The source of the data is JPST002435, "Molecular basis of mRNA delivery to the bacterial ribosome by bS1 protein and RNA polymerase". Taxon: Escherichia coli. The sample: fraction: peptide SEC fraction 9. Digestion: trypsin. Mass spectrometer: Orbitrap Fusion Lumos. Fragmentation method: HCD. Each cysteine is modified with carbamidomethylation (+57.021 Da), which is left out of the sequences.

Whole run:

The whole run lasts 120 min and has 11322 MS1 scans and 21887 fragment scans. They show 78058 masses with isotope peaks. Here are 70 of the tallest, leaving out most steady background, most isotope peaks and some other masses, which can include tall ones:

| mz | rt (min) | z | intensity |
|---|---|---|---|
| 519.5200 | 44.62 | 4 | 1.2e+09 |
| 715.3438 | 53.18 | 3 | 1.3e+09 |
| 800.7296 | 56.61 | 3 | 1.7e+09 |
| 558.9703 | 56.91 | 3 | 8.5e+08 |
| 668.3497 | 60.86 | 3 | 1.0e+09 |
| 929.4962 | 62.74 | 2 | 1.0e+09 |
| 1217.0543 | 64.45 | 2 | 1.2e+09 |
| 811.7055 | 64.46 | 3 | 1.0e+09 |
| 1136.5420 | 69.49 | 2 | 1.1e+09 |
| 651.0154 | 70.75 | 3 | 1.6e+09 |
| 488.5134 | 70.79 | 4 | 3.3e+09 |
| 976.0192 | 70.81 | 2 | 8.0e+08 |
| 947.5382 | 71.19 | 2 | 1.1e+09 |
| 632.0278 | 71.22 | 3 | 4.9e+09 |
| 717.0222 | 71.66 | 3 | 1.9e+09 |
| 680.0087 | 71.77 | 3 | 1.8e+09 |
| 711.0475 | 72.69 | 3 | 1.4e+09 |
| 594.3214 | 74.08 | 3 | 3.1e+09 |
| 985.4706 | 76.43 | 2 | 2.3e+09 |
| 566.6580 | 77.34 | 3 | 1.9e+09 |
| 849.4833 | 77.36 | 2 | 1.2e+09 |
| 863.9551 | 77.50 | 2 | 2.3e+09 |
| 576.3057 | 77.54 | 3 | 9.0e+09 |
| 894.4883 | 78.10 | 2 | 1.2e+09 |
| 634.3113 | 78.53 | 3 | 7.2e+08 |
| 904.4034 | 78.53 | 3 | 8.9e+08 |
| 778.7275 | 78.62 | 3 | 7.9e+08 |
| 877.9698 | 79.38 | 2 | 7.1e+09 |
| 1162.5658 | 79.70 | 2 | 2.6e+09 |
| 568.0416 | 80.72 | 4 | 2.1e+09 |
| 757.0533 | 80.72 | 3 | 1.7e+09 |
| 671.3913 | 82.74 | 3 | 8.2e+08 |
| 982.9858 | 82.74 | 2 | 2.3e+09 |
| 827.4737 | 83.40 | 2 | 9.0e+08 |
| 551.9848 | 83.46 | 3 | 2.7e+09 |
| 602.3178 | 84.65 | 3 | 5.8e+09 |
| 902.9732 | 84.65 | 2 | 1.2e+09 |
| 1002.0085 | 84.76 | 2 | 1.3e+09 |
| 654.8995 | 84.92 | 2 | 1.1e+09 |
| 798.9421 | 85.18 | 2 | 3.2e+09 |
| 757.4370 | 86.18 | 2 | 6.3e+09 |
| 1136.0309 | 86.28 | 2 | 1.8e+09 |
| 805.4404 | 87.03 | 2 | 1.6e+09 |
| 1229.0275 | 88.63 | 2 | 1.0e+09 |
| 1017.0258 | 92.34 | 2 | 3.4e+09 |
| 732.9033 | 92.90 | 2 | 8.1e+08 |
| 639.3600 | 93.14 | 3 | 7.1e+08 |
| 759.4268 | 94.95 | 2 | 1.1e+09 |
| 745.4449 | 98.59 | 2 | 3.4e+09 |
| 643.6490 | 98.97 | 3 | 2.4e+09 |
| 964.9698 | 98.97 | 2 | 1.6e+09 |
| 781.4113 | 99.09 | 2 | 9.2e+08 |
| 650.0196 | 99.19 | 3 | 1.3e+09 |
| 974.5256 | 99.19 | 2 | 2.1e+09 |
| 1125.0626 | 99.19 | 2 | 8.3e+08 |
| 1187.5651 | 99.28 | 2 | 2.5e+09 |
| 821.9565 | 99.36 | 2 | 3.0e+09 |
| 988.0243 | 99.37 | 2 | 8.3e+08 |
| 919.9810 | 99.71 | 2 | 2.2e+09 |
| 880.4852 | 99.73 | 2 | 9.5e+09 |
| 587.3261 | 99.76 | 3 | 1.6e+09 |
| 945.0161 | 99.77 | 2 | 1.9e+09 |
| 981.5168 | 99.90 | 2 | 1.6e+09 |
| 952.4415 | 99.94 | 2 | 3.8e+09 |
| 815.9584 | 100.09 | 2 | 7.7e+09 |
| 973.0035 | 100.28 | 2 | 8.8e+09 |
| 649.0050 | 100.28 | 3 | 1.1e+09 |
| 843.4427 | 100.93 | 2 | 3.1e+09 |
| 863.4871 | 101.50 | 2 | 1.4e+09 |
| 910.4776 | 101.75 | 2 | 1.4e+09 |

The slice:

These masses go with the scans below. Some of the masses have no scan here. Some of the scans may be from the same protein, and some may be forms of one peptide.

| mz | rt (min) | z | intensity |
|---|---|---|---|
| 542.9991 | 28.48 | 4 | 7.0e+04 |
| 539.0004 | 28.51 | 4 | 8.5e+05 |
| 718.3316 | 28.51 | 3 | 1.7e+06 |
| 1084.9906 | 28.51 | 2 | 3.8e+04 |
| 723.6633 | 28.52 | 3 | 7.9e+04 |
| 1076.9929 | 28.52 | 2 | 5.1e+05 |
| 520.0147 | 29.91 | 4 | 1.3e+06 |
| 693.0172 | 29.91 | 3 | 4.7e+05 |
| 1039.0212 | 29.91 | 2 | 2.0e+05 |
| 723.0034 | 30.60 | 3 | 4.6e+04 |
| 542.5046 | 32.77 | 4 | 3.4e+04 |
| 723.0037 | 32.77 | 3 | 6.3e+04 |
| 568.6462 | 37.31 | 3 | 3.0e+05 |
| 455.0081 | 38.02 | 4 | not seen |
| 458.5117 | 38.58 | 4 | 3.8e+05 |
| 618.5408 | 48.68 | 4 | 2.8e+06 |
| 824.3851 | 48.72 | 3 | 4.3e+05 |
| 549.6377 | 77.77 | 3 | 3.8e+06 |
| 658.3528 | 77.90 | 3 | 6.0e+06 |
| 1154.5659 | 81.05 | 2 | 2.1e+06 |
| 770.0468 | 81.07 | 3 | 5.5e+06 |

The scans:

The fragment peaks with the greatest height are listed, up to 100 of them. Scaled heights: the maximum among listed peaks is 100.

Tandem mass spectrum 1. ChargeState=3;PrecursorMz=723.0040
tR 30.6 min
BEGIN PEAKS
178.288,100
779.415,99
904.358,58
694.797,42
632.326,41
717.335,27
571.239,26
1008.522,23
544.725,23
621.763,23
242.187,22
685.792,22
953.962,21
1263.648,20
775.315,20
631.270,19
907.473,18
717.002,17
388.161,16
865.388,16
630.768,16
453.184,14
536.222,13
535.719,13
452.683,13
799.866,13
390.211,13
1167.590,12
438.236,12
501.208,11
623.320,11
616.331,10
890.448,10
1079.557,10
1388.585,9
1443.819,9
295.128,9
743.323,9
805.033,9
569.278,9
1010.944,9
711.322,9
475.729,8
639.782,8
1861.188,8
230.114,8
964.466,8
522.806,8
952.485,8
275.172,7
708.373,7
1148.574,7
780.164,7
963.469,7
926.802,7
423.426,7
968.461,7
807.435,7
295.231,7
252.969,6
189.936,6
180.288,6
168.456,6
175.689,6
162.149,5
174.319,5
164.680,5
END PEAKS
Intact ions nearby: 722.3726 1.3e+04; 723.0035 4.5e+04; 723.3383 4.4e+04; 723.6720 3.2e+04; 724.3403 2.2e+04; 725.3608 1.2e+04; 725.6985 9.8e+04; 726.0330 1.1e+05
Best hit: HGHNE(+14.02)ADEPSATQPLMYQK [0.80]
Source protein: 2-oxoglutarate dehydrogenase E1 component (sucA, P0AFG5), if the peptide is right
Marked peaks:
m/z 275.172: y2
m/z 438.236: y3
m/z 569.278: y4
m/z 779.415: y6
m/z 390.211: y6++
m/z 907.473: y7
m/z 1008.522: y8
m/z 1079.557: y9
m/z 1263.648: y11
m/z 632.326: y11++
m/z 295.128: b5++
m/z 775.315: b7
m/z 388.161: b7++
m/z 904.358: b8
m/z 452.683: b8++
m/z 501.208: b9++
m/z 544.725: b10++
m/z 630.768: b12++
m/z 1388.585: b13
m/z 694.797: b13++
m/z 743.323: b14++
m/z 799.866: b15++
m/z 865.388: b16++
m/z 1010.944: b18++
m/z 890.448: y7-NH3
m/z 1148.574: y10-H2O
m/z 623.320: y11-H2O++
m/z 571.239: b5-H2O
m/z 535.719: b10-H2O++
m/z 621.763: b12-H2O++
m/z 685.792: b13-H2O++
m/z 717.002: precursor-H2O+++
m/z 230.114: int. TQ
m/z 453.184: b8++ M+1
m/z 536.222: b10-H2O++ M+1
m/z 631.270: b12++ M+1
m/z 717.335: precursor-H2O+++ M+1

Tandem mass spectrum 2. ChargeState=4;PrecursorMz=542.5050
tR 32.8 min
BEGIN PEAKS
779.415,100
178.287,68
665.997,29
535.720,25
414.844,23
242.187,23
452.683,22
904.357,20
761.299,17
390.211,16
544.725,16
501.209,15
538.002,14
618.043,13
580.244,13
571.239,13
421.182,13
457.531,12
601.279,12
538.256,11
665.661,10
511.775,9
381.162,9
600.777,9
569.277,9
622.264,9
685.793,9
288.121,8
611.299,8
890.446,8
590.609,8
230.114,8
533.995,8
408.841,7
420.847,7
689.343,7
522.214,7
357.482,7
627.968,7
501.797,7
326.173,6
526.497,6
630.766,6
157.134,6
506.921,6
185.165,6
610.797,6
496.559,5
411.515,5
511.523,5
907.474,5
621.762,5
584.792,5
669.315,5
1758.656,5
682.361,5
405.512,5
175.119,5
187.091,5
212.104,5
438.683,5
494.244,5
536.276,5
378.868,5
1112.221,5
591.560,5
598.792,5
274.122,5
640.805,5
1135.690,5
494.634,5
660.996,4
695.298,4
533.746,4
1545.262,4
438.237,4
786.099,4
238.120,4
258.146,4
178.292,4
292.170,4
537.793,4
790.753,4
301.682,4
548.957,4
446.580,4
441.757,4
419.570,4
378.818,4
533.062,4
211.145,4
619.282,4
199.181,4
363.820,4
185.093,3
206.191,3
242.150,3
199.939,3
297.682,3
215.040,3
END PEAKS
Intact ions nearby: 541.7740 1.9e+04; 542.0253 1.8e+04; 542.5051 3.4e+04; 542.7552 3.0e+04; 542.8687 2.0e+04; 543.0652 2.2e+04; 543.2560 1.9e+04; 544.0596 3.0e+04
Best hit: HGHNEADE(+14.02)PSATQPLMYQK [0.85]
Source protein: 2-oxoglutarate dehydrogenase E1 component (sucA, P0AFG5)
Marked peaks:
m/z 438.237: y3
m/z 569.277: y4
m/z 682.361: y5
m/z 779.415: y6
m/z 390.211: y6++
m/z 907.474: y7
m/z 288.121: b5++
m/z 761.299: b7
m/z 904.357: b8
m/z 452.683: b8++
m/z 501.209: b9++
m/z 544.725: b10++
m/z 580.244: b11++
m/z 630.766: b12++
m/z 420.847: b12+++
m/z 258.146: y2-NH3
m/z 890.446: y7-NH3
m/z 535.720: b10-H2O++
m/z 571.239: b11-H2O++
m/z 621.762: b12-H2O++
m/z 685.793: b13-H2O++
m/z 538.002: precursor-H2O++++
m/z 538.256: precursor-H2O++++ M+1

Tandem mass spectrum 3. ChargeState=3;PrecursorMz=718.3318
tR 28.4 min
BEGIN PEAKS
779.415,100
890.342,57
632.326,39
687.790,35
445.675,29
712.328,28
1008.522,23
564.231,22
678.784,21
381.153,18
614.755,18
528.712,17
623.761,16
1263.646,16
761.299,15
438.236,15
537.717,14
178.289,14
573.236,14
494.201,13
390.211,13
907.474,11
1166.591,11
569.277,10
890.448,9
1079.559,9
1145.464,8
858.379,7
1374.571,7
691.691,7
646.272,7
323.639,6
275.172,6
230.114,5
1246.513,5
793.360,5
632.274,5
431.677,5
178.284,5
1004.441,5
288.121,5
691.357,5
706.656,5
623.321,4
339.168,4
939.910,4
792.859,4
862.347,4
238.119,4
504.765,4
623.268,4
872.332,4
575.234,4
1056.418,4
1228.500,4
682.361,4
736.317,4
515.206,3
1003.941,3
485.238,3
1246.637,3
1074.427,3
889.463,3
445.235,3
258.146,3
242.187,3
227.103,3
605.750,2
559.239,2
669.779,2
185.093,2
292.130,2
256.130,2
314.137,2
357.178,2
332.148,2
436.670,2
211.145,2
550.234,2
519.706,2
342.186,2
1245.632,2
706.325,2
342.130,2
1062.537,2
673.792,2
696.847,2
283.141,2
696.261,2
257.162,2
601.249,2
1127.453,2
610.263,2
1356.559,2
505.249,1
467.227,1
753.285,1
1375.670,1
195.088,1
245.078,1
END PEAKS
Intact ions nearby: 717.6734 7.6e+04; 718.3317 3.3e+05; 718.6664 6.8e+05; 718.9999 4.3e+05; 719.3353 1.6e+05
Against scan 2, this peptide measures about 14.02 Da lighter. Shared peaks include that scan's b5++, b7, y3, y4, y5, y6, y6++ and y7. Shifted by that mass, divided by the ion's charge: scan 2's b8 to 890.342, b8++ to 445.675, b9++ to 494.201, b10++ to 537.717, b11++ to 573.236.
Best hit: HGHNEADEPSATQPLMYQK [0.99]
Source protein: 2-oxoglutarate dehydrogenase E1 component (sucA, P0AFG5)
Marked peaks:
m/z 275.172: y2
m/z 438.236: y3
m/z 569.277: y4
m/z 682.361: y5
m/z 779.415: y6
m/z 390.211: y6++
m/z 907.474: y7
m/z 1008.522: y8
m/z 504.765: y8++
m/z 1079.559: y9
m/z 1166.591: y10
m/z 1263.646: y11
m/z 632.326: y11++
m/z 696.847: y12++
m/z 195.088: b2
m/z 332.148: b3
m/z 575.234: b5
m/z 288.121: b5++
m/z 646.272: b6
m/z 323.639: b6++
m/z 761.299: b7
m/z 381.153: b7++
m/z 890.342: b8
m/z 445.675: b8++
m/z 494.201: b9++
m/z 1074.427: b10
m/z 537.717: b10++
m/z 1145.464: b11
m/z 573.236: b11++
m/z 1246.513: b12
m/z 623.761: b12++
m/z 1374.571: b13
m/z 687.790: b13++
m/z 736.317: b14++
m/z 792.859: b15++
m/z 858.379: b16++
m/z 939.910: b17++
m/z 1003.941: b18++
m/z 257.162: y2-H2O
m/z 258.146: y2-NH3
m/z 890.448: y7-NH3
m/z 1062.537: y9-NH3
m/z 1245.632: y11-H2O
m/z 623.321: y11-H2O++
m/z 1375.670: y12-NH3
m/z 314.137: b3-H2O
m/z 872.332: b8-H2O
m/z 436.670: b8-H2O++
m/z 1056.418: b10-H2O
m/z 528.712: b10-H2O++
m/z 1127.453: b11-H2O
m/z 564.231: b11-H2O++
m/z 1228.500: b12-H2O
m/z 614.755: b12-H2O++
m/z 1356.559: b13-H2O
m/z 678.784: b13-H2O++
m/z 862.347: a8
m/z 712.328: precursor-H2O+++
m/z 185.093: int. PS
m/z 211.145: int. PL
m/z 227.103: int. EP
m/z 230.114: int. TQ
m/z 238.119: int. PSA-H2O
m/z 245.078: int. DE
m/z 256.130: int. PSA
m/z 292.130: int. YQ
m/z 342.130: int. DEP
m/z 342.186: int. PLM
m/z 357.178: int. PSAT
m/z 485.238: int. PSATQ
m/z 505.249: int. PLMY
m/z 793.360: b15++ M+1
m/z 1004.441: b18++ M+1
m/z 1246.637: y11-H2O M+1

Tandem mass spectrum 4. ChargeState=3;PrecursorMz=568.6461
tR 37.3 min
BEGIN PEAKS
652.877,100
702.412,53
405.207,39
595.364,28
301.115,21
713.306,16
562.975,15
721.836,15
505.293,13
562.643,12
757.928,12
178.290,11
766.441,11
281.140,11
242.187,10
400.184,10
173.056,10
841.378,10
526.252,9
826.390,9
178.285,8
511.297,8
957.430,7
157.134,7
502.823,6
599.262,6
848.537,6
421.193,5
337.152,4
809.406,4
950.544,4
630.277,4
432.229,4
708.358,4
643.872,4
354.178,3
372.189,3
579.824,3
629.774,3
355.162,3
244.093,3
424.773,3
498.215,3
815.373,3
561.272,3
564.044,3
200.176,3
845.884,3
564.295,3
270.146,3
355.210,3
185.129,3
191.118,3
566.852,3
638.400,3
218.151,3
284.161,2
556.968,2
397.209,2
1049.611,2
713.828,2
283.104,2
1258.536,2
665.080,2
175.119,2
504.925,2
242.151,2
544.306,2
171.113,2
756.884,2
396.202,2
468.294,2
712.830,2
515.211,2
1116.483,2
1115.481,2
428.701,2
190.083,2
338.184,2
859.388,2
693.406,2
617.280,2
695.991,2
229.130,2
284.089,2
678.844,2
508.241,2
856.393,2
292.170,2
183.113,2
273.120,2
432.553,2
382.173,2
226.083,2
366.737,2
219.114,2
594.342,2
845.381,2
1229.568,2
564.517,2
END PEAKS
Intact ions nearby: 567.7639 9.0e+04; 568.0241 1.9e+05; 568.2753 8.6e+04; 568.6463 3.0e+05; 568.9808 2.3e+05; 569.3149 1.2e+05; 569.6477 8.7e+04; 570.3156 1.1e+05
Best hit: GDQVDGQRPLAVIHAK [0.99]
Source protein: Thymidine phosphorylase (deoA, Q8XB35)
Marked peaks:
m/z 218.151: y2
m/z 355.210: y3
m/z 468.294: y4
m/z 638.400: y6
m/z 848.537: y8
m/z 424.773: y8++
m/z 502.823: y9++
m/z 566.852: y10++
m/z 595.364: y11++
m/z 652.877: y12++
m/z 702.412: y13++
m/z 766.441: y14++
m/z 511.297: y14+++
m/z 173.056: b2
m/z 301.115: b3
m/z 400.184: b4
m/z 515.211: b5
m/z 856.393: b8
m/z 428.701: b8++
m/z 338.184: y3-NH3
m/z 643.872: y12-H2O++
m/z 693.406: y13-H2O++
m/z 757.928: y14-NH3++
m/z 283.104: b3-H2O
m/z 284.089: b3-NH3
m/z 382.173: b4-H2O
m/z 273.120: a3
m/z 372.189: a4
m/z 562.643: precursor-H2O+++
m/z 562.975: precursor-NH3+++
m/z 157.134: int. LA-CO
m/z 171.113: int. AV
m/z 185.129: int. LA
m/z 244.093: int. DQ

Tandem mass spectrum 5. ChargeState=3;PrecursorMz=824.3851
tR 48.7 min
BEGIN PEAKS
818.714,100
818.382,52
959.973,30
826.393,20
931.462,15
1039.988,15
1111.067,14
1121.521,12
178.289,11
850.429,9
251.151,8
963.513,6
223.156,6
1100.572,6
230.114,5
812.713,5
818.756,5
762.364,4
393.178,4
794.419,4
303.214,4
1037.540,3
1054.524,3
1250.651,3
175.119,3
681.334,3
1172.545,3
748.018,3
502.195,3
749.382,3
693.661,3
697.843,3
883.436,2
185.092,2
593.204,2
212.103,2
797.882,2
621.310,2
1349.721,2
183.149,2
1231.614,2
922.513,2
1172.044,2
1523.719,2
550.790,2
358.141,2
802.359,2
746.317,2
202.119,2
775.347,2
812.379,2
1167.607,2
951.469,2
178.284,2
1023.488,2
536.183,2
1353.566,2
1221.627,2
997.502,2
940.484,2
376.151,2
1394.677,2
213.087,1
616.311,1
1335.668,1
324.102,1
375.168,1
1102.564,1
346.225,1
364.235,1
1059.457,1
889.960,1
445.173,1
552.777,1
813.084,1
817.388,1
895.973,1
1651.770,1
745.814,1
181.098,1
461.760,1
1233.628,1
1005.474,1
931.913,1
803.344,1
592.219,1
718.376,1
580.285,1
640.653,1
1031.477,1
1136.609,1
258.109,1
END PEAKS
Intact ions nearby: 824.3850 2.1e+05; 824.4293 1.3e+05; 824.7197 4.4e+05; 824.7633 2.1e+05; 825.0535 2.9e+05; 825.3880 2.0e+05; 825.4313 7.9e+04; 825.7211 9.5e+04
Best hit: QTYCGPIGAEYMHITSTEEKR [0.99]
Source protein: 2-oxoglutarate dehydrogenase E1 component (sucA, P0AFG5)
Marked peaks:
m/z 175.119: y1
m/z 303.214: y2
m/z 749.382: y6
m/z 850.429: y7
m/z 963.513: y8
m/z 1100.572: y9
m/z 550.790: y9++
m/z 1231.614: y10
m/z 616.311: y10++
m/z 1394.677: y11
m/z 697.843: y11++
m/z 1523.719: y12
m/z 762.364: y12++
m/z 797.882: y13++
m/z 1651.770: y14
m/z 826.393: y14++
m/z 931.462: y16++
m/z 959.973: y17++
m/z 1039.988: y18++
m/z 693.661: y18+++
m/z 1121.521: y19++
m/z 748.018: y19+++
m/z 1172.044: y20++
m/z 230.114: b2
m/z 393.178: b3
m/z 817.388: y14-H2O++
m/z 1031.477: y18-NH3++
m/z 212.103: b2-H2O
m/z 213.087: b2-NH3
m/z 375.168: b3-H2O
m/z 376.151: b3-NH3
m/z 536.183: b4-NH3
m/z 592.219: b5-H2O
m/z 593.204: b5-NH3
m/z 802.359: b7-H2O
m/z 803.344: b7-NH3
m/z 1059.457: b10-H2O
m/z 1353.566: b12-H2O
m/z 745.814: b13-H2O++
m/z 202.119: a2
m/z 818.382: precursor-H2O+++
m/z 818.714: precursor-NH3+++
m/z 258.109: int. GAE
m/z 324.102: int. YC
m/z 746.317: b13-H2O++ M+1
m/z 1172.545: y20++ M+1
Probably co-isolated: HIINNTQDSVVNVDKLTYAGNR, 3+, precursor 824.43. Ions: b2 251.151, b3 364.235, y5 580.285, y6 681.334, y7 794.419, y8 922.513, b9 1023.488, y9 1037.540, y10 1136.609, b11 1221.627, y11 1250.651, b12 1335.668, y12 1349.721

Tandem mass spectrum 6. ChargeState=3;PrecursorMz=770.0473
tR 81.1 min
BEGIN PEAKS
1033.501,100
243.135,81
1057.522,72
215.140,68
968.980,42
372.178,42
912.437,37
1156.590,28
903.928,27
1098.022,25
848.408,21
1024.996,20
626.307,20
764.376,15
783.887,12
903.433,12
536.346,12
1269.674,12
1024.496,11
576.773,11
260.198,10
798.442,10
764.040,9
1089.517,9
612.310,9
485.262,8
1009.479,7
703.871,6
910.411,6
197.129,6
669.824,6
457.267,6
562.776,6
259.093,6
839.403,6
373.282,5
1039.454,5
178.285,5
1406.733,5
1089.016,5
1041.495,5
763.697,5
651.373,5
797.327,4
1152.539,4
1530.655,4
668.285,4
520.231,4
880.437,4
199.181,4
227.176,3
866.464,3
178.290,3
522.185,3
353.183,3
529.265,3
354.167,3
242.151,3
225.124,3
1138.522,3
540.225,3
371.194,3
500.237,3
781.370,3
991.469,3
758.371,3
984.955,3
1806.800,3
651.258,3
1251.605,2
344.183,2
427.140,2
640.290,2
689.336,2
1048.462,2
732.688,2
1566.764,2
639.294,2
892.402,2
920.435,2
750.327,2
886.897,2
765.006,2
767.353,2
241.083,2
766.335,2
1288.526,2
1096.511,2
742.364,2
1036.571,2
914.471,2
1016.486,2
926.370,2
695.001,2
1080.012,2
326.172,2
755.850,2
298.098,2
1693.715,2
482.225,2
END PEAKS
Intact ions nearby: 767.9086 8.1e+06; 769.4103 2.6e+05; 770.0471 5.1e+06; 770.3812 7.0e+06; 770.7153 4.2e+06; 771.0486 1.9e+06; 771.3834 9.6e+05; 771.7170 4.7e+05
Best hit: LEEIQECHLVSGDFDYLLK [0.99]
Source protein: Leucine-responsive regulatory protein (lrp, P0ACJ2)
Marked peaks:
m/z 260.198: y2
m/z 373.282: y3
m/z 536.346: y4
m/z 651.373: y5
m/z 798.442: y6
m/z 1057.522: y9
m/z 529.265: y9++
m/z 1156.590: y10
m/z 1269.674: y11
m/z 1406.733: y12
m/z 703.871: y12++
m/z 1566.764: y13
m/z 783.887: y13++
m/z 848.408: y14++
m/z 912.437: y15++
m/z 968.980: y16++
m/z 1033.501: y17++
m/z 689.336: y17+++
m/z 1098.022: y18++
m/z 243.135: b2
m/z 372.178: b3
m/z 485.262: b4
m/z 742.364: b6
m/z 1039.454: b8
m/z 520.231: b8++
m/z 1152.539: b9
m/z 576.773: b9++
m/z 1251.605: b10
m/z 626.307: b10++
m/z 669.824: b11++
m/z 755.850: b13++
m/z 886.897: b15++
m/z 839.403: y14-H2O++
m/z 903.433: y15-H2O++
m/z 903.928: y15-NH3++
m/z 1024.496: y17-H2O++
m/z 1024.996: y17-NH3++
m/z 1089.016: y18-H2O++
m/z 1089.517: y18-NH3++
m/z 225.124: b2-H2O
m/z 354.167: b3-H2O
m/z 215.140: a2
m/z 344.183: a3
m/z 457.267: a4
m/z 764.040: precursor-H2O+++
m/z 764.376: precursor-NH3+++
m/z 199.181: int. LL-CO
m/z 227.176: int. LL
m/z 241.083: int. EE-H2O
m/z 242.151: int. IQ
m/z 259.093: int. EE
m/z 298.098: int. CH
m/z 353.183: int. EIQ-H2O
m/z 371.194: int. EIQ
m/z 427.140: int. ECH
m/z 500.237: int. EEIQ
m/z 540.225: int. ECHL

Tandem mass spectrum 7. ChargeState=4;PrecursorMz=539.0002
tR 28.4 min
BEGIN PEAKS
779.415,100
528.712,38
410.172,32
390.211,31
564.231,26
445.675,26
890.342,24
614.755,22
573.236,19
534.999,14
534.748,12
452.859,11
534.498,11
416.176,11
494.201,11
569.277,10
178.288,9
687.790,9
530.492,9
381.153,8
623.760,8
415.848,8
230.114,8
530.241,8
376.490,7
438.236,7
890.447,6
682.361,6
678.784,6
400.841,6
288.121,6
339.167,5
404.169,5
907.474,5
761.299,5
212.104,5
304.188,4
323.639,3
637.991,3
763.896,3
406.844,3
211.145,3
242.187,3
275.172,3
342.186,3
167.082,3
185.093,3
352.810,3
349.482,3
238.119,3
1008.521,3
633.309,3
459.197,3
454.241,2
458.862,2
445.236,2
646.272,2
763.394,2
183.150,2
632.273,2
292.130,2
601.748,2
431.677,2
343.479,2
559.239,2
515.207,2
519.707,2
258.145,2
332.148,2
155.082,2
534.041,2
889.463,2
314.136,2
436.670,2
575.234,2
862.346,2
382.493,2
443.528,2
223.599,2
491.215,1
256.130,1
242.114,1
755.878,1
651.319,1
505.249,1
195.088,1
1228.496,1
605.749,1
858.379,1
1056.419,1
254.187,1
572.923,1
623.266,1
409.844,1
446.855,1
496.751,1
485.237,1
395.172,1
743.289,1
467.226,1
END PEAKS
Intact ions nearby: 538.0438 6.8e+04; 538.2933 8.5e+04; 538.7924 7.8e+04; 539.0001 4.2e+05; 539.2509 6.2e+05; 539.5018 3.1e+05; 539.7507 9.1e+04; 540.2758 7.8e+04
Same neutral mass as scan 3, in a different charge state and at about the same time. Recurring here: scan 3's y2, y3, y4, y5, y6, y6++, y7 and y8.
Best hit: HGHNEADEPSATQPLMYQK [0.99]
Source protein: 2-oxoglutarate dehydrogenase E1 component (sucA, P0AFG5)
Marked peaks:
m/z 275.172: y2
m/z 438.236: y3
m/z 569.277: y4
m/z 682.361: y5
m/z 779.415: y6
m/z 390.211: y6++
m/z 907.474: y7
m/z 454.241: y7++
m/z 1008.521: y8
m/z 195.088: b2
m/z 332.148: b3
m/z 223.599: b4++
m/z 575.234: b5
m/z 288.121: b5++
m/z 646.272: b6
m/z 323.639: b6++
m/z 761.299: b7
m/z 381.153: b7++
m/z 890.342: b8
m/z 445.675: b8++
m/z 494.201: b9++
m/z 573.236: b11++
m/z 382.493: b11+++
m/z 623.760: b12++
m/z 416.176: b12+++
m/z 687.790: b13++
m/z 458.862: b13+++
m/z 491.215: b14+++
m/z 858.379: b16++
m/z 258.145: y2-NH3
m/z 890.447: y7-NH3
m/z 314.136: b3-H2O
m/z 743.289: b7-H2O
m/z 436.670: b8-H2O++
m/z 1056.419: b10-H2O
m/z 528.712: b10-H2O++
m/z 564.231: b11-H2O++
m/z 1228.496: b12-H2O
m/z 614.755: b12-H2O++
m/z 678.784: b13-H2O++
m/z 862.346: a8
m/z 534.498: precursor-H2O++++
m/z 534.748: precursor-NH3++++
m/z 167.082: int. PS-H2O
m/z 183.150: int. PL-CO
m/z 185.093: int. PS
m/z 211.145: int. PL
m/z 212.104: int. TQ-H2O
m/z 230.114: int. TQ
m/z 238.119: int. PSA-H2O
m/z 256.130: int. PSA
m/z 292.130: int. YQ
m/z 342.186: int. PLM
m/z 485.237: int. PSATQ
m/z 505.249: int. PLMY
m/z 633.309: int. PLMYQ
m/z 459.197: b13+++ M+1
m/z 534.999: precursor-NH3++++ M+1

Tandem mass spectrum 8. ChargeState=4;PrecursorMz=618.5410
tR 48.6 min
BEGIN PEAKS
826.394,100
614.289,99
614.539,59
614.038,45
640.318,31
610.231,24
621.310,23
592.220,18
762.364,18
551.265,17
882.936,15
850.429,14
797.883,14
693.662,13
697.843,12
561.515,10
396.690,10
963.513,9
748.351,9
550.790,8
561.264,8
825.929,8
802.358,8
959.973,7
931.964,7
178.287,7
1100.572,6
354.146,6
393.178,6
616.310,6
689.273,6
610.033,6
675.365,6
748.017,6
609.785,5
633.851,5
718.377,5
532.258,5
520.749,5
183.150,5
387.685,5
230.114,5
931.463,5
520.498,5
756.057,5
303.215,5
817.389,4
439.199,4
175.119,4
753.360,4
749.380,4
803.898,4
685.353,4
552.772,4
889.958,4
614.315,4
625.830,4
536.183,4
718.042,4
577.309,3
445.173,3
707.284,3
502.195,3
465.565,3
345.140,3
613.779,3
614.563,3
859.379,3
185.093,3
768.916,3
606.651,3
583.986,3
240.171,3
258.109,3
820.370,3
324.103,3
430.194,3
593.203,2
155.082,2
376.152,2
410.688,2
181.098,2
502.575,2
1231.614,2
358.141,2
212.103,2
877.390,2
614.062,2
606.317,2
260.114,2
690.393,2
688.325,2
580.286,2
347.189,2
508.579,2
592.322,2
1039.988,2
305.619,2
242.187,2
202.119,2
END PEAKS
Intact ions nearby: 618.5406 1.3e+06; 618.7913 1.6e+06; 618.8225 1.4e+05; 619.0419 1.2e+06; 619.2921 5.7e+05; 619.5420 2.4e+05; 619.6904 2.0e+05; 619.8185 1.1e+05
Same neutral mass as scan 5, at another charge and at about the same time. The peaks in common include that scan's y12++, y13++, y14++, y16++, y17++, y18++, y18+++ and y19+++.
Best hit: QTYCGPIGAEYMHITSTEEKR [0.99]
Source protein: 2-oxoglutarate dehydrogenase E1 component (sucA, P0AFG5)
Marked peaks:
m/z 175.119: y1
m/z 303.215: y2
m/z 749.380: y6
m/z 850.429: y7
m/z 963.513: y8
m/z 1100.572: y9
m/z 550.790: y9++
m/z 1231.614: y10
m/z 616.310: y10++
m/z 697.843: y11++
m/z 465.565: y11+++
m/z 762.364: y12++
m/z 508.579: y12+++
m/z 797.883: y13++
m/z 532.258: y13+++
m/z 826.394: y14++
m/z 551.265: y14+++
m/z 882.936: y15++
m/z 931.463: y16++
m/z 621.310: y16+++
m/z 959.973: y17++
m/z 640.318: y17+++
m/z 1039.988: y18++
m/z 693.662: y18+++
m/z 520.498: y18++++
m/z 748.017: y19+++
m/z 561.264: y19++++
m/z 230.114: b2
m/z 393.178: b3
m/z 610.231: b5
m/z 707.284: b6
m/z 820.370: b7
m/z 877.390: b8
m/z 753.360: y12-H2O++
m/z 817.389: y14-H2O++
m/z 212.103: b2-H2O
m/z 376.152: b3-NH3
m/z 536.183: b4-NH3
m/z 592.220: b5-H2O
m/z 593.203: b5-NH3
m/z 689.273: b6-H2O
m/z 802.358: b7-H2O
m/z 859.379: b8-H2O
m/z 202.119: a2
m/z 614.038: precursor-H2O++++
m/z 614.289: precursor-NH3++++
m/z 155.082: int. GP
m/z 258.109: int. GAE
m/z 324.103: int. YC
m/z 520.749: y18++++ M+1
m/z 561.515: y19++++ M+1
m/z 614.539: precursor-NH3++++ M+1
m/z 748.351: y19+++ M+1
m/z 931.964: y16++ M+1

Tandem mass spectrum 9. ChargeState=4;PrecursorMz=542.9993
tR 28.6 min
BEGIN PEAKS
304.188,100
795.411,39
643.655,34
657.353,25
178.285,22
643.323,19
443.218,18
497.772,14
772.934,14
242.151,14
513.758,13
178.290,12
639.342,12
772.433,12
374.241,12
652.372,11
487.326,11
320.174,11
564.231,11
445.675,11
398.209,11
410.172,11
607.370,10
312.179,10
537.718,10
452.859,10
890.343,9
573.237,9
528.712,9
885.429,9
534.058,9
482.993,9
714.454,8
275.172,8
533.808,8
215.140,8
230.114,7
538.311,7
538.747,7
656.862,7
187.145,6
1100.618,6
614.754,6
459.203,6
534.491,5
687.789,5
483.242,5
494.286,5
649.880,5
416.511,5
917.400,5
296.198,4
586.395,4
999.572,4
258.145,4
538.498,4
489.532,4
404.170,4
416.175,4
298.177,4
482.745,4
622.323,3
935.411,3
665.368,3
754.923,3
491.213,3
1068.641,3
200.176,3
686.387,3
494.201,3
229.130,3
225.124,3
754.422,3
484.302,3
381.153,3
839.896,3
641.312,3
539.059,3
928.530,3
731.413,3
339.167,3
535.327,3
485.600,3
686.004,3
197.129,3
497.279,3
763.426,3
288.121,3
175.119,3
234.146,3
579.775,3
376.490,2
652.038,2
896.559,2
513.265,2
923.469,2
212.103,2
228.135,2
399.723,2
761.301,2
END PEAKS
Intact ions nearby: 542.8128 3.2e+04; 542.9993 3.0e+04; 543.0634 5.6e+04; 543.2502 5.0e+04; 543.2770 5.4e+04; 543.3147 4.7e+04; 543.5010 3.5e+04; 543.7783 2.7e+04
Relative to scan 3, this peptide measures about 15.99 Da heavier. Recurring here: scan 3's b7++, b8, b8++, b9++, b10++, b11++, b13++ and y2. Shifted by that mass, divided by the ion's charge: that scan's y6 to 795.411, y6++ to 398.209, y7 to 923.469.
Best hit: HGHNEADEPSATQPLM(+15.99)YQK [0.99]
Source protein: 2-oxoglutarate dehydrogenase E1 component (sucA, P0AFG5)
Marked peaks:
m/z 275.172: y2
m/z 795.411: y6
m/z 398.209: y6++
m/z 923.469: y7
m/z 288.121: b5++
m/z 761.301: b7
m/z 381.153: b7++
m/z 890.343: b8
m/z 445.675: b8++
m/z 494.201: b9++
m/z 537.718: b10++
m/z 573.237: b11++
m/z 416.175: b12+++
m/z 687.789: b13++
m/z 491.213: b14+++
m/z 258.145: y2-NH3
m/z 731.413: y6-CH4SO
m/z 528.712: b10-H2O++
m/z 564.231: b11-H2O++
m/z 614.754: b12-H2O++
m/z 538.498: precursor-H2O++++
m/z 538.747: precursor-NH3++++
m/z 416.511: b12+++ M+1

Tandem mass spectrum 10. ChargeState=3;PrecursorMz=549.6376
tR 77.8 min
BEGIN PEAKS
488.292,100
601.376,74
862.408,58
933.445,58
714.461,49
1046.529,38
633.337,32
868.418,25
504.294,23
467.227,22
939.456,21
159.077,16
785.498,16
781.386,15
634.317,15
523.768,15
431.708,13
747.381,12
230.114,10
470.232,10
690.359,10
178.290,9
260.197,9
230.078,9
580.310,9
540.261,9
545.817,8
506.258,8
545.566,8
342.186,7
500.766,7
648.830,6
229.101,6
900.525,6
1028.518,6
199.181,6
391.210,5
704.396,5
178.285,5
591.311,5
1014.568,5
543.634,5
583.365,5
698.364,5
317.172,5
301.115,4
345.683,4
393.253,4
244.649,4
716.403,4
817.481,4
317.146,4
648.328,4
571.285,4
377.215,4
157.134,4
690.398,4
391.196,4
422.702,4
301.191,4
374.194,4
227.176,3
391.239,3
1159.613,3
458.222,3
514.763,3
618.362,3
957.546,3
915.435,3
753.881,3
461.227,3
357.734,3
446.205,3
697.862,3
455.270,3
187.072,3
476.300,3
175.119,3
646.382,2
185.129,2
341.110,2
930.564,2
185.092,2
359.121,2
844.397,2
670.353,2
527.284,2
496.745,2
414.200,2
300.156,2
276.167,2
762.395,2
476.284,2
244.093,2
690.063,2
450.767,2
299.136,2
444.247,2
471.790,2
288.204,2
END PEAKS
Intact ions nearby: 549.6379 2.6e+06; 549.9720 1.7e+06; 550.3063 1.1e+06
Best hit: RFSLEGGDALIPMLK [0.99]
Source protein: 2-oxoglutarate dehydrogenase E1 component (sucA, P0AFG5)
Marked peaks:
m/z 260.197: y2
m/z 391.239: y3
m/z 488.292: y4
m/z 244.649: y4++
m/z 601.376: y5
m/z 301.191: y5++
m/z 714.461: y6
m/z 357.734: y6++
m/z 785.498: y7
m/z 393.253: y7++
m/z 900.525: y8
m/z 450.767: y8++
m/z 957.546: y9
m/z 1014.568: y10
m/z 391.210: b3
m/z 504.294: b4
m/z 633.337: b5
m/z 317.172: b5++
m/z 690.359: b6
m/z 345.683: b6++
m/z 747.381: b7
m/z 374.194: b7++
m/z 862.408: b8
m/z 431.708: b8++
m/z 933.445: b9
m/z 467.227: b9++
m/z 1046.529: b10
m/z 523.768: b10++
m/z 1159.613: b11
m/z 580.310: b11++
m/z 844.397: b8-H2O
m/z 422.702: b8-H2O++
m/z 915.435: b9-H2O
m/z 458.222: b9-H2O++
m/z 1028.518: b10-H2O
m/z 514.763: b10-H2O++
m/z 476.300: a4
m/z 543.634: precursor-H2O+++
m/z 157.134: int. AL-CO
m/z 159.077: int. EG-CO
m/z 185.129: int. AL
m/z 187.072: int. EG
m/z 199.181: int. LI-CO
m/z 227.176: int. LI
m/z 229.101: int. PM
m/z 230.078: int. GGD
m/z 244.093: int. EGG
m/z 300.156: int. LEG
m/z 301.115: int. GGDA
m/z 342.186: int. IPM
m/z 359.121: int. EGGD
m/z 455.270: int. LIPM

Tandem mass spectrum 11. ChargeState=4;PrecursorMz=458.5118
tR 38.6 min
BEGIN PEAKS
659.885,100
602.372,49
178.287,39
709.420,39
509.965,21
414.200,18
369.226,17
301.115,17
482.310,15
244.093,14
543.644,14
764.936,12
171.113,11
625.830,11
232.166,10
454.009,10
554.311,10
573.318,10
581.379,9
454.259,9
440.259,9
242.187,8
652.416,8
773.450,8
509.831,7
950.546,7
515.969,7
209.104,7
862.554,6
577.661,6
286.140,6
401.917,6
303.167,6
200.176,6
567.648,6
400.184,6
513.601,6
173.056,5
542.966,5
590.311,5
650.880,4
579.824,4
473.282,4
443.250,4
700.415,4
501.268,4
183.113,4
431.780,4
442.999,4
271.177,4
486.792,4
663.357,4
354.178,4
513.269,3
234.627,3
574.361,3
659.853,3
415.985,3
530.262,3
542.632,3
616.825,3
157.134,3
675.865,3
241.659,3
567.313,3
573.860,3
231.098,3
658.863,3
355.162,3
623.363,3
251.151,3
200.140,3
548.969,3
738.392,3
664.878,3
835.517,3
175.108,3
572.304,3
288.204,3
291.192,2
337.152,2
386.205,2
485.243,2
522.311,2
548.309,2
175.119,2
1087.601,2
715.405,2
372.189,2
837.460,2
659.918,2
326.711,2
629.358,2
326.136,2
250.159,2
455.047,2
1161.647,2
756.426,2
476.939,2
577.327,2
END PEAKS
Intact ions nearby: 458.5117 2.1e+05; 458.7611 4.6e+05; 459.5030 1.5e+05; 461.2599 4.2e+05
Best hit: no peptide assigned

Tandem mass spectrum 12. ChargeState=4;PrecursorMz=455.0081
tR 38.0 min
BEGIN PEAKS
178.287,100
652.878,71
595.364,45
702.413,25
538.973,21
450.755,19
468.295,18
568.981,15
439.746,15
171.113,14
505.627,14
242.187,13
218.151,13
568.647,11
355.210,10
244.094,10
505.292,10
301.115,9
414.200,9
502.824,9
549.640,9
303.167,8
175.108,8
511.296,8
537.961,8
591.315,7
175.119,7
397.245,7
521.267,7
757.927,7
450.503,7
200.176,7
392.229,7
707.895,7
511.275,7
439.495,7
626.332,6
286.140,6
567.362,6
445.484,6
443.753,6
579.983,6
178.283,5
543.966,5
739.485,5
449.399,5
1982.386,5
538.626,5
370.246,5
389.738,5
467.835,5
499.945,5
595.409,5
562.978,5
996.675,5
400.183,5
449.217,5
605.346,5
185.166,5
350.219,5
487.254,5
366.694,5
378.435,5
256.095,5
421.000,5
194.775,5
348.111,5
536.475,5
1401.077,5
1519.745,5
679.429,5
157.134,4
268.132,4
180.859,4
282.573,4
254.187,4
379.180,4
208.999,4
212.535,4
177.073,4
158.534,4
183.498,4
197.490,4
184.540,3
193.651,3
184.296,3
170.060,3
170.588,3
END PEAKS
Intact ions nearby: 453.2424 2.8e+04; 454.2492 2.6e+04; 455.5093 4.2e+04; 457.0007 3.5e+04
Against scan 4, this peptide measures about 113.09 Da heavier. The peaks in common include scan 4's y2, y3, y4, y9++, y11++, y12++, y13++ and y14+++. Shifted by that mass: scan 4's b2 to 286.140 (b3 here), b3 to 414.200 (b4 here).
Best hit: LGDQVDGQRPLAVIHAK [0.99]
Source protein: Thymidine phosphorylase (deoA, Q8XB35)
Marked peaks:
m/z 218.151: y2
m/z 355.210: y3
m/z 468.295: y4
m/z 567.362: y5
m/z 502.824: y9++
m/z 595.364: y11++
m/z 397.245: y11+++
m/z 652.878: y12++
m/z 702.413: y13++
m/z 511.296: y14+++
m/z 549.640: y15+++
m/z 568.647: y16+++
m/z 171.113: b2
m/z 286.140: b3
m/z 414.200: b4
m/z 757.927: y14-NH3++
m/z 268.132: b3-H2O
m/z 450.503: precursor-H2O++++
m/z 450.755: precursor-NH3++++
m/z 301.115: int. GDQ
m/z 350.219: int. VIH
m/z 400.183: int. GDQV
m/z 568.981: y16+++ M+1

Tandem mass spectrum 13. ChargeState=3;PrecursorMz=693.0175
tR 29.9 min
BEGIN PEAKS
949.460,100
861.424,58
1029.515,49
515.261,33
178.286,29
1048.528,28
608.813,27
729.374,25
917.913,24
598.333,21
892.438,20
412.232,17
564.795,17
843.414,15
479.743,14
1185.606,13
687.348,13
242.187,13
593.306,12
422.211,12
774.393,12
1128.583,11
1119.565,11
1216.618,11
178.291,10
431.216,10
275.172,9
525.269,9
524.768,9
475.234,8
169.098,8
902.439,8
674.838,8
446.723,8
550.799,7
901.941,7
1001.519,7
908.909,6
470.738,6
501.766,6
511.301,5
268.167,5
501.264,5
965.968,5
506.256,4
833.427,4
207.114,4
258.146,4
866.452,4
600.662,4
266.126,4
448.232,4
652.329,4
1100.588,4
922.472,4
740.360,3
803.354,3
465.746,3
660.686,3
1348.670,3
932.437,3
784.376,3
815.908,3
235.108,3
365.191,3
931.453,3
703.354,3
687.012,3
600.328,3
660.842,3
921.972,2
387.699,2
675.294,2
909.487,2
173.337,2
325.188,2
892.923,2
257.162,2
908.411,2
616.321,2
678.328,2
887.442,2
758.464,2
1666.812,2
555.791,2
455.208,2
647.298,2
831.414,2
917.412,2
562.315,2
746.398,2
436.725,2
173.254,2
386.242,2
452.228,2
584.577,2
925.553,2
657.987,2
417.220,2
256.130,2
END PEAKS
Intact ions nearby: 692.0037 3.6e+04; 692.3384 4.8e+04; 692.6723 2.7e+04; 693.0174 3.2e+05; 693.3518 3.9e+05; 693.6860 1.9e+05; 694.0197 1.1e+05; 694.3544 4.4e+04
Best hit: YAGRPASASPAVGYMSVHQK [0.99]
Source protein: 2-oxoglutarate dehydrogenase E1 component (sucA, P0AFG5)
Marked peaks:
m/z 275.172: y2
m/z 412.232: y3
m/z 511.301: y4
m/z 598.333: y5
m/z 729.374: y6
m/z 365.191: y6++
m/z 892.438: y7
m/z 446.723: y7++
m/z 949.460: y8
m/z 475.234: y8++
m/z 1048.528: y9
m/z 524.768: y9++
m/z 1119.565: y10
m/z 1216.618: y11
m/z 608.813: y11++
m/z 652.329: y12++
m/z 921.972: y18++
m/z 235.108: b2
m/z 448.232: b4
m/z 616.321: b6
m/z 703.354: b7
m/z 774.393: b8
m/z 387.699: b8++
m/z 861.424: b9
m/z 431.216: b9++
m/z 479.743: b10++
m/z 1029.515: b11
m/z 515.261: b11++
m/z 1128.583: b12
m/z 564.795: b12++
m/z 1185.606: b13
m/z 593.306: b13++
m/z 1348.670: b14
m/z 674.838: b14++
m/z 740.360: b15++
m/z 901.941: b18++
m/z 965.968: b19++
m/z 257.162: y2-H2O
m/z 258.146: y2-NH3
m/z 931.453: y8-H2O
m/z 932.437: y8-NH3
m/z 843.414: b9-H2O
m/z 422.211: b9-H2O++
m/z 470.738: b10-H2O++
m/z 506.256: b11-H2O++
m/z 555.791: b12-H2O++
m/z 207.114: a2
m/z 746.398: a8
m/z 833.427: a9
m/z 1001.519: a11
m/z 1100.588: a12
m/z 687.012: precursor-H2O+++
m/z 687.348: precursor-NH3+++
m/z 169.098: int. PA
m/z 256.130: int. PAS
m/z 266.126: int. HQ
m/z 268.167: int. PAV
m/z 325.188: int. PAVG
m/z 452.228: int. SVHQ
m/z 455.208: int. MSVH
m/z 525.269: y9++ M+1
m/z 902.439: b18++ M+1
m/z 922.472: y18++ M+1

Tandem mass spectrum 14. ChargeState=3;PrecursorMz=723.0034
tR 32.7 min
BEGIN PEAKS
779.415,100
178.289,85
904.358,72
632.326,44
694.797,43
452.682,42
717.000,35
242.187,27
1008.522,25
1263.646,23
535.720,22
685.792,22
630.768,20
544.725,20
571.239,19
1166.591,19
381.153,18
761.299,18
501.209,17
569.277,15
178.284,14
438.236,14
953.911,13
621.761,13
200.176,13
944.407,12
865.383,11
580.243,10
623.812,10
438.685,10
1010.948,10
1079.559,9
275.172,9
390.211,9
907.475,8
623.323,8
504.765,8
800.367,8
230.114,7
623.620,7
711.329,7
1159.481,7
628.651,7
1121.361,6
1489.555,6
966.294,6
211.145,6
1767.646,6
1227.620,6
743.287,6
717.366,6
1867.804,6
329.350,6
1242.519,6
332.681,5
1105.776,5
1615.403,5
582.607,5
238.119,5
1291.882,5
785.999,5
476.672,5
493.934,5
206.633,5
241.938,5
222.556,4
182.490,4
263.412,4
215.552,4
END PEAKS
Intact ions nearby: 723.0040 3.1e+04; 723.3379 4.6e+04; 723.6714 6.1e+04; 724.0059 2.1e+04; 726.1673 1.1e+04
The same neutral mass as scan 2, at another charge and at about the same time. The peaks in common include scan 2's b10++, b11++, b12++, y3, y4, y6, y6++ and y7.
Best hit: HGHNEADE(+14.02)PSATQPLMYQK [0.90]
Source protein: 2-oxoglutarate dehydrogenase E1 component (sucA, P0AFG5)
Marked peaks:
m/z 275.172: y2
m/z 438.236: y3
m/z 569.277: y4
m/z 779.415: y6
m/z 390.211: y6++
m/z 907.475: y7
m/z 1008.522: y8
m/z 504.765: y8++
m/z 1079.559: y9
m/z 1166.591: y10
m/z 1263.646: y11
m/z 632.326: y11++
m/z 761.299: b7
m/z 381.153: b7++
m/z 904.358: b8
m/z 452.682: b8++
m/z 501.209: b9++
m/z 544.725: b10++
m/z 1159.481: b11
m/z 580.243: b11++
m/z 630.768: b12++
m/z 694.797: b13++
m/z 865.383: b16++
m/z 1010.948: b18++
m/z 623.323: y11-H2O++
m/z 623.812: y11-NH3++
m/z 743.287: b7-H2O
m/z 535.720: b10-H2O++
m/z 571.239: b11-H2O++
m/z 1242.519: b12-H2O
m/z 621.761: b12-H2O++
m/z 685.792: b13-H2O++
m/z 717.000: precursor-H2O+++
m/z 211.145: int. PL
m/z 230.114: int. TQ

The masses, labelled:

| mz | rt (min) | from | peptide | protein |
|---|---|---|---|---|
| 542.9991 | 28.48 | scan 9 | HGHNEADEPSATQPLM(+15.99)YQK | sucA |
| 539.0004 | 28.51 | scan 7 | HGHNEADEPSATQPLMYQK | sucA |
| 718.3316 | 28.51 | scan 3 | HGHNEADEPSATQPLMYQK | sucA |
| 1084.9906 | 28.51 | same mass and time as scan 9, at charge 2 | HGHNEADEPSATQPLM(+15.99)YQK | sucA |
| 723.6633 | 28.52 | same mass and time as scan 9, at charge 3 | HGHNEADEPSATQPLM(+15.99)YQK | sucA |
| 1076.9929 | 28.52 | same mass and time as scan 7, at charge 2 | HGHNEADEPSATQPLMYQK | sucA |
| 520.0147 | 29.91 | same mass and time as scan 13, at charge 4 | YAGRPASASPAVGYMSVHQK | sucA |
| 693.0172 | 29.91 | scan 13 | YAGRPASASPAVGYMSVHQK | sucA |
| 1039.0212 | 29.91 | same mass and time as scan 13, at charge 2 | YAGRPASASPAVGYMSVHQK | sucA |
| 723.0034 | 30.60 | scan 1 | HGHNE(+14.02)ADEPSATQPLMYQK (uncertain) | sucA, if the peptide is right |
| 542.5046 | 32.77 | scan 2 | HGHNEADE(+14.02)PSATQPLMYQK | sucA |
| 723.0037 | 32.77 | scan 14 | HGHNEADE(+14.02)PSATQPLMYQK | sucA |
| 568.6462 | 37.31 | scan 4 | GDQVDGQRPLAVIHAK | deoA |
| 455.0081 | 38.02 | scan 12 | LGDQVDGQRPLAVIHAK | deoA |
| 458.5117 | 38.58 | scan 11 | unassigned | - |
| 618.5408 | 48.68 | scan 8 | QTYCGPIGAEYMHITSTEEKR | sucA |
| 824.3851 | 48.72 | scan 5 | QTYCGPIGAEYMHITSTEEKR | sucA |
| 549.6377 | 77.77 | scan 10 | RFSLEGGDALIPMLK | sucA |
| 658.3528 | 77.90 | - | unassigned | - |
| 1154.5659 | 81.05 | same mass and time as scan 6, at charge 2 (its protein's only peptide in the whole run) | LEEIQECHLVSGDFDYLLK | lrp (rests on one peptide) |
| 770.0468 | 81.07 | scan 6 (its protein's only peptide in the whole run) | LEEIQECHLVSGDFDYLLK | lrp (rests on one peptide) |

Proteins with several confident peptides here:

- Scans 2, 3, 5, 7, 8, 9, 10, 13 and 14: 4 peptides of 2-oxoglutarate dehydrogenase E1 component (sucA, P0AFG5). These scans cover residues 162-182, 226-240, 458-476 and 901-920 of its 933 residues. Scan 1 may belong here too.
- Scans 4 and 12: 2 peptides of Thymidine phosphorylase (deoA, Q8XB35). These scans cover residues 389-405 of its 440 residues.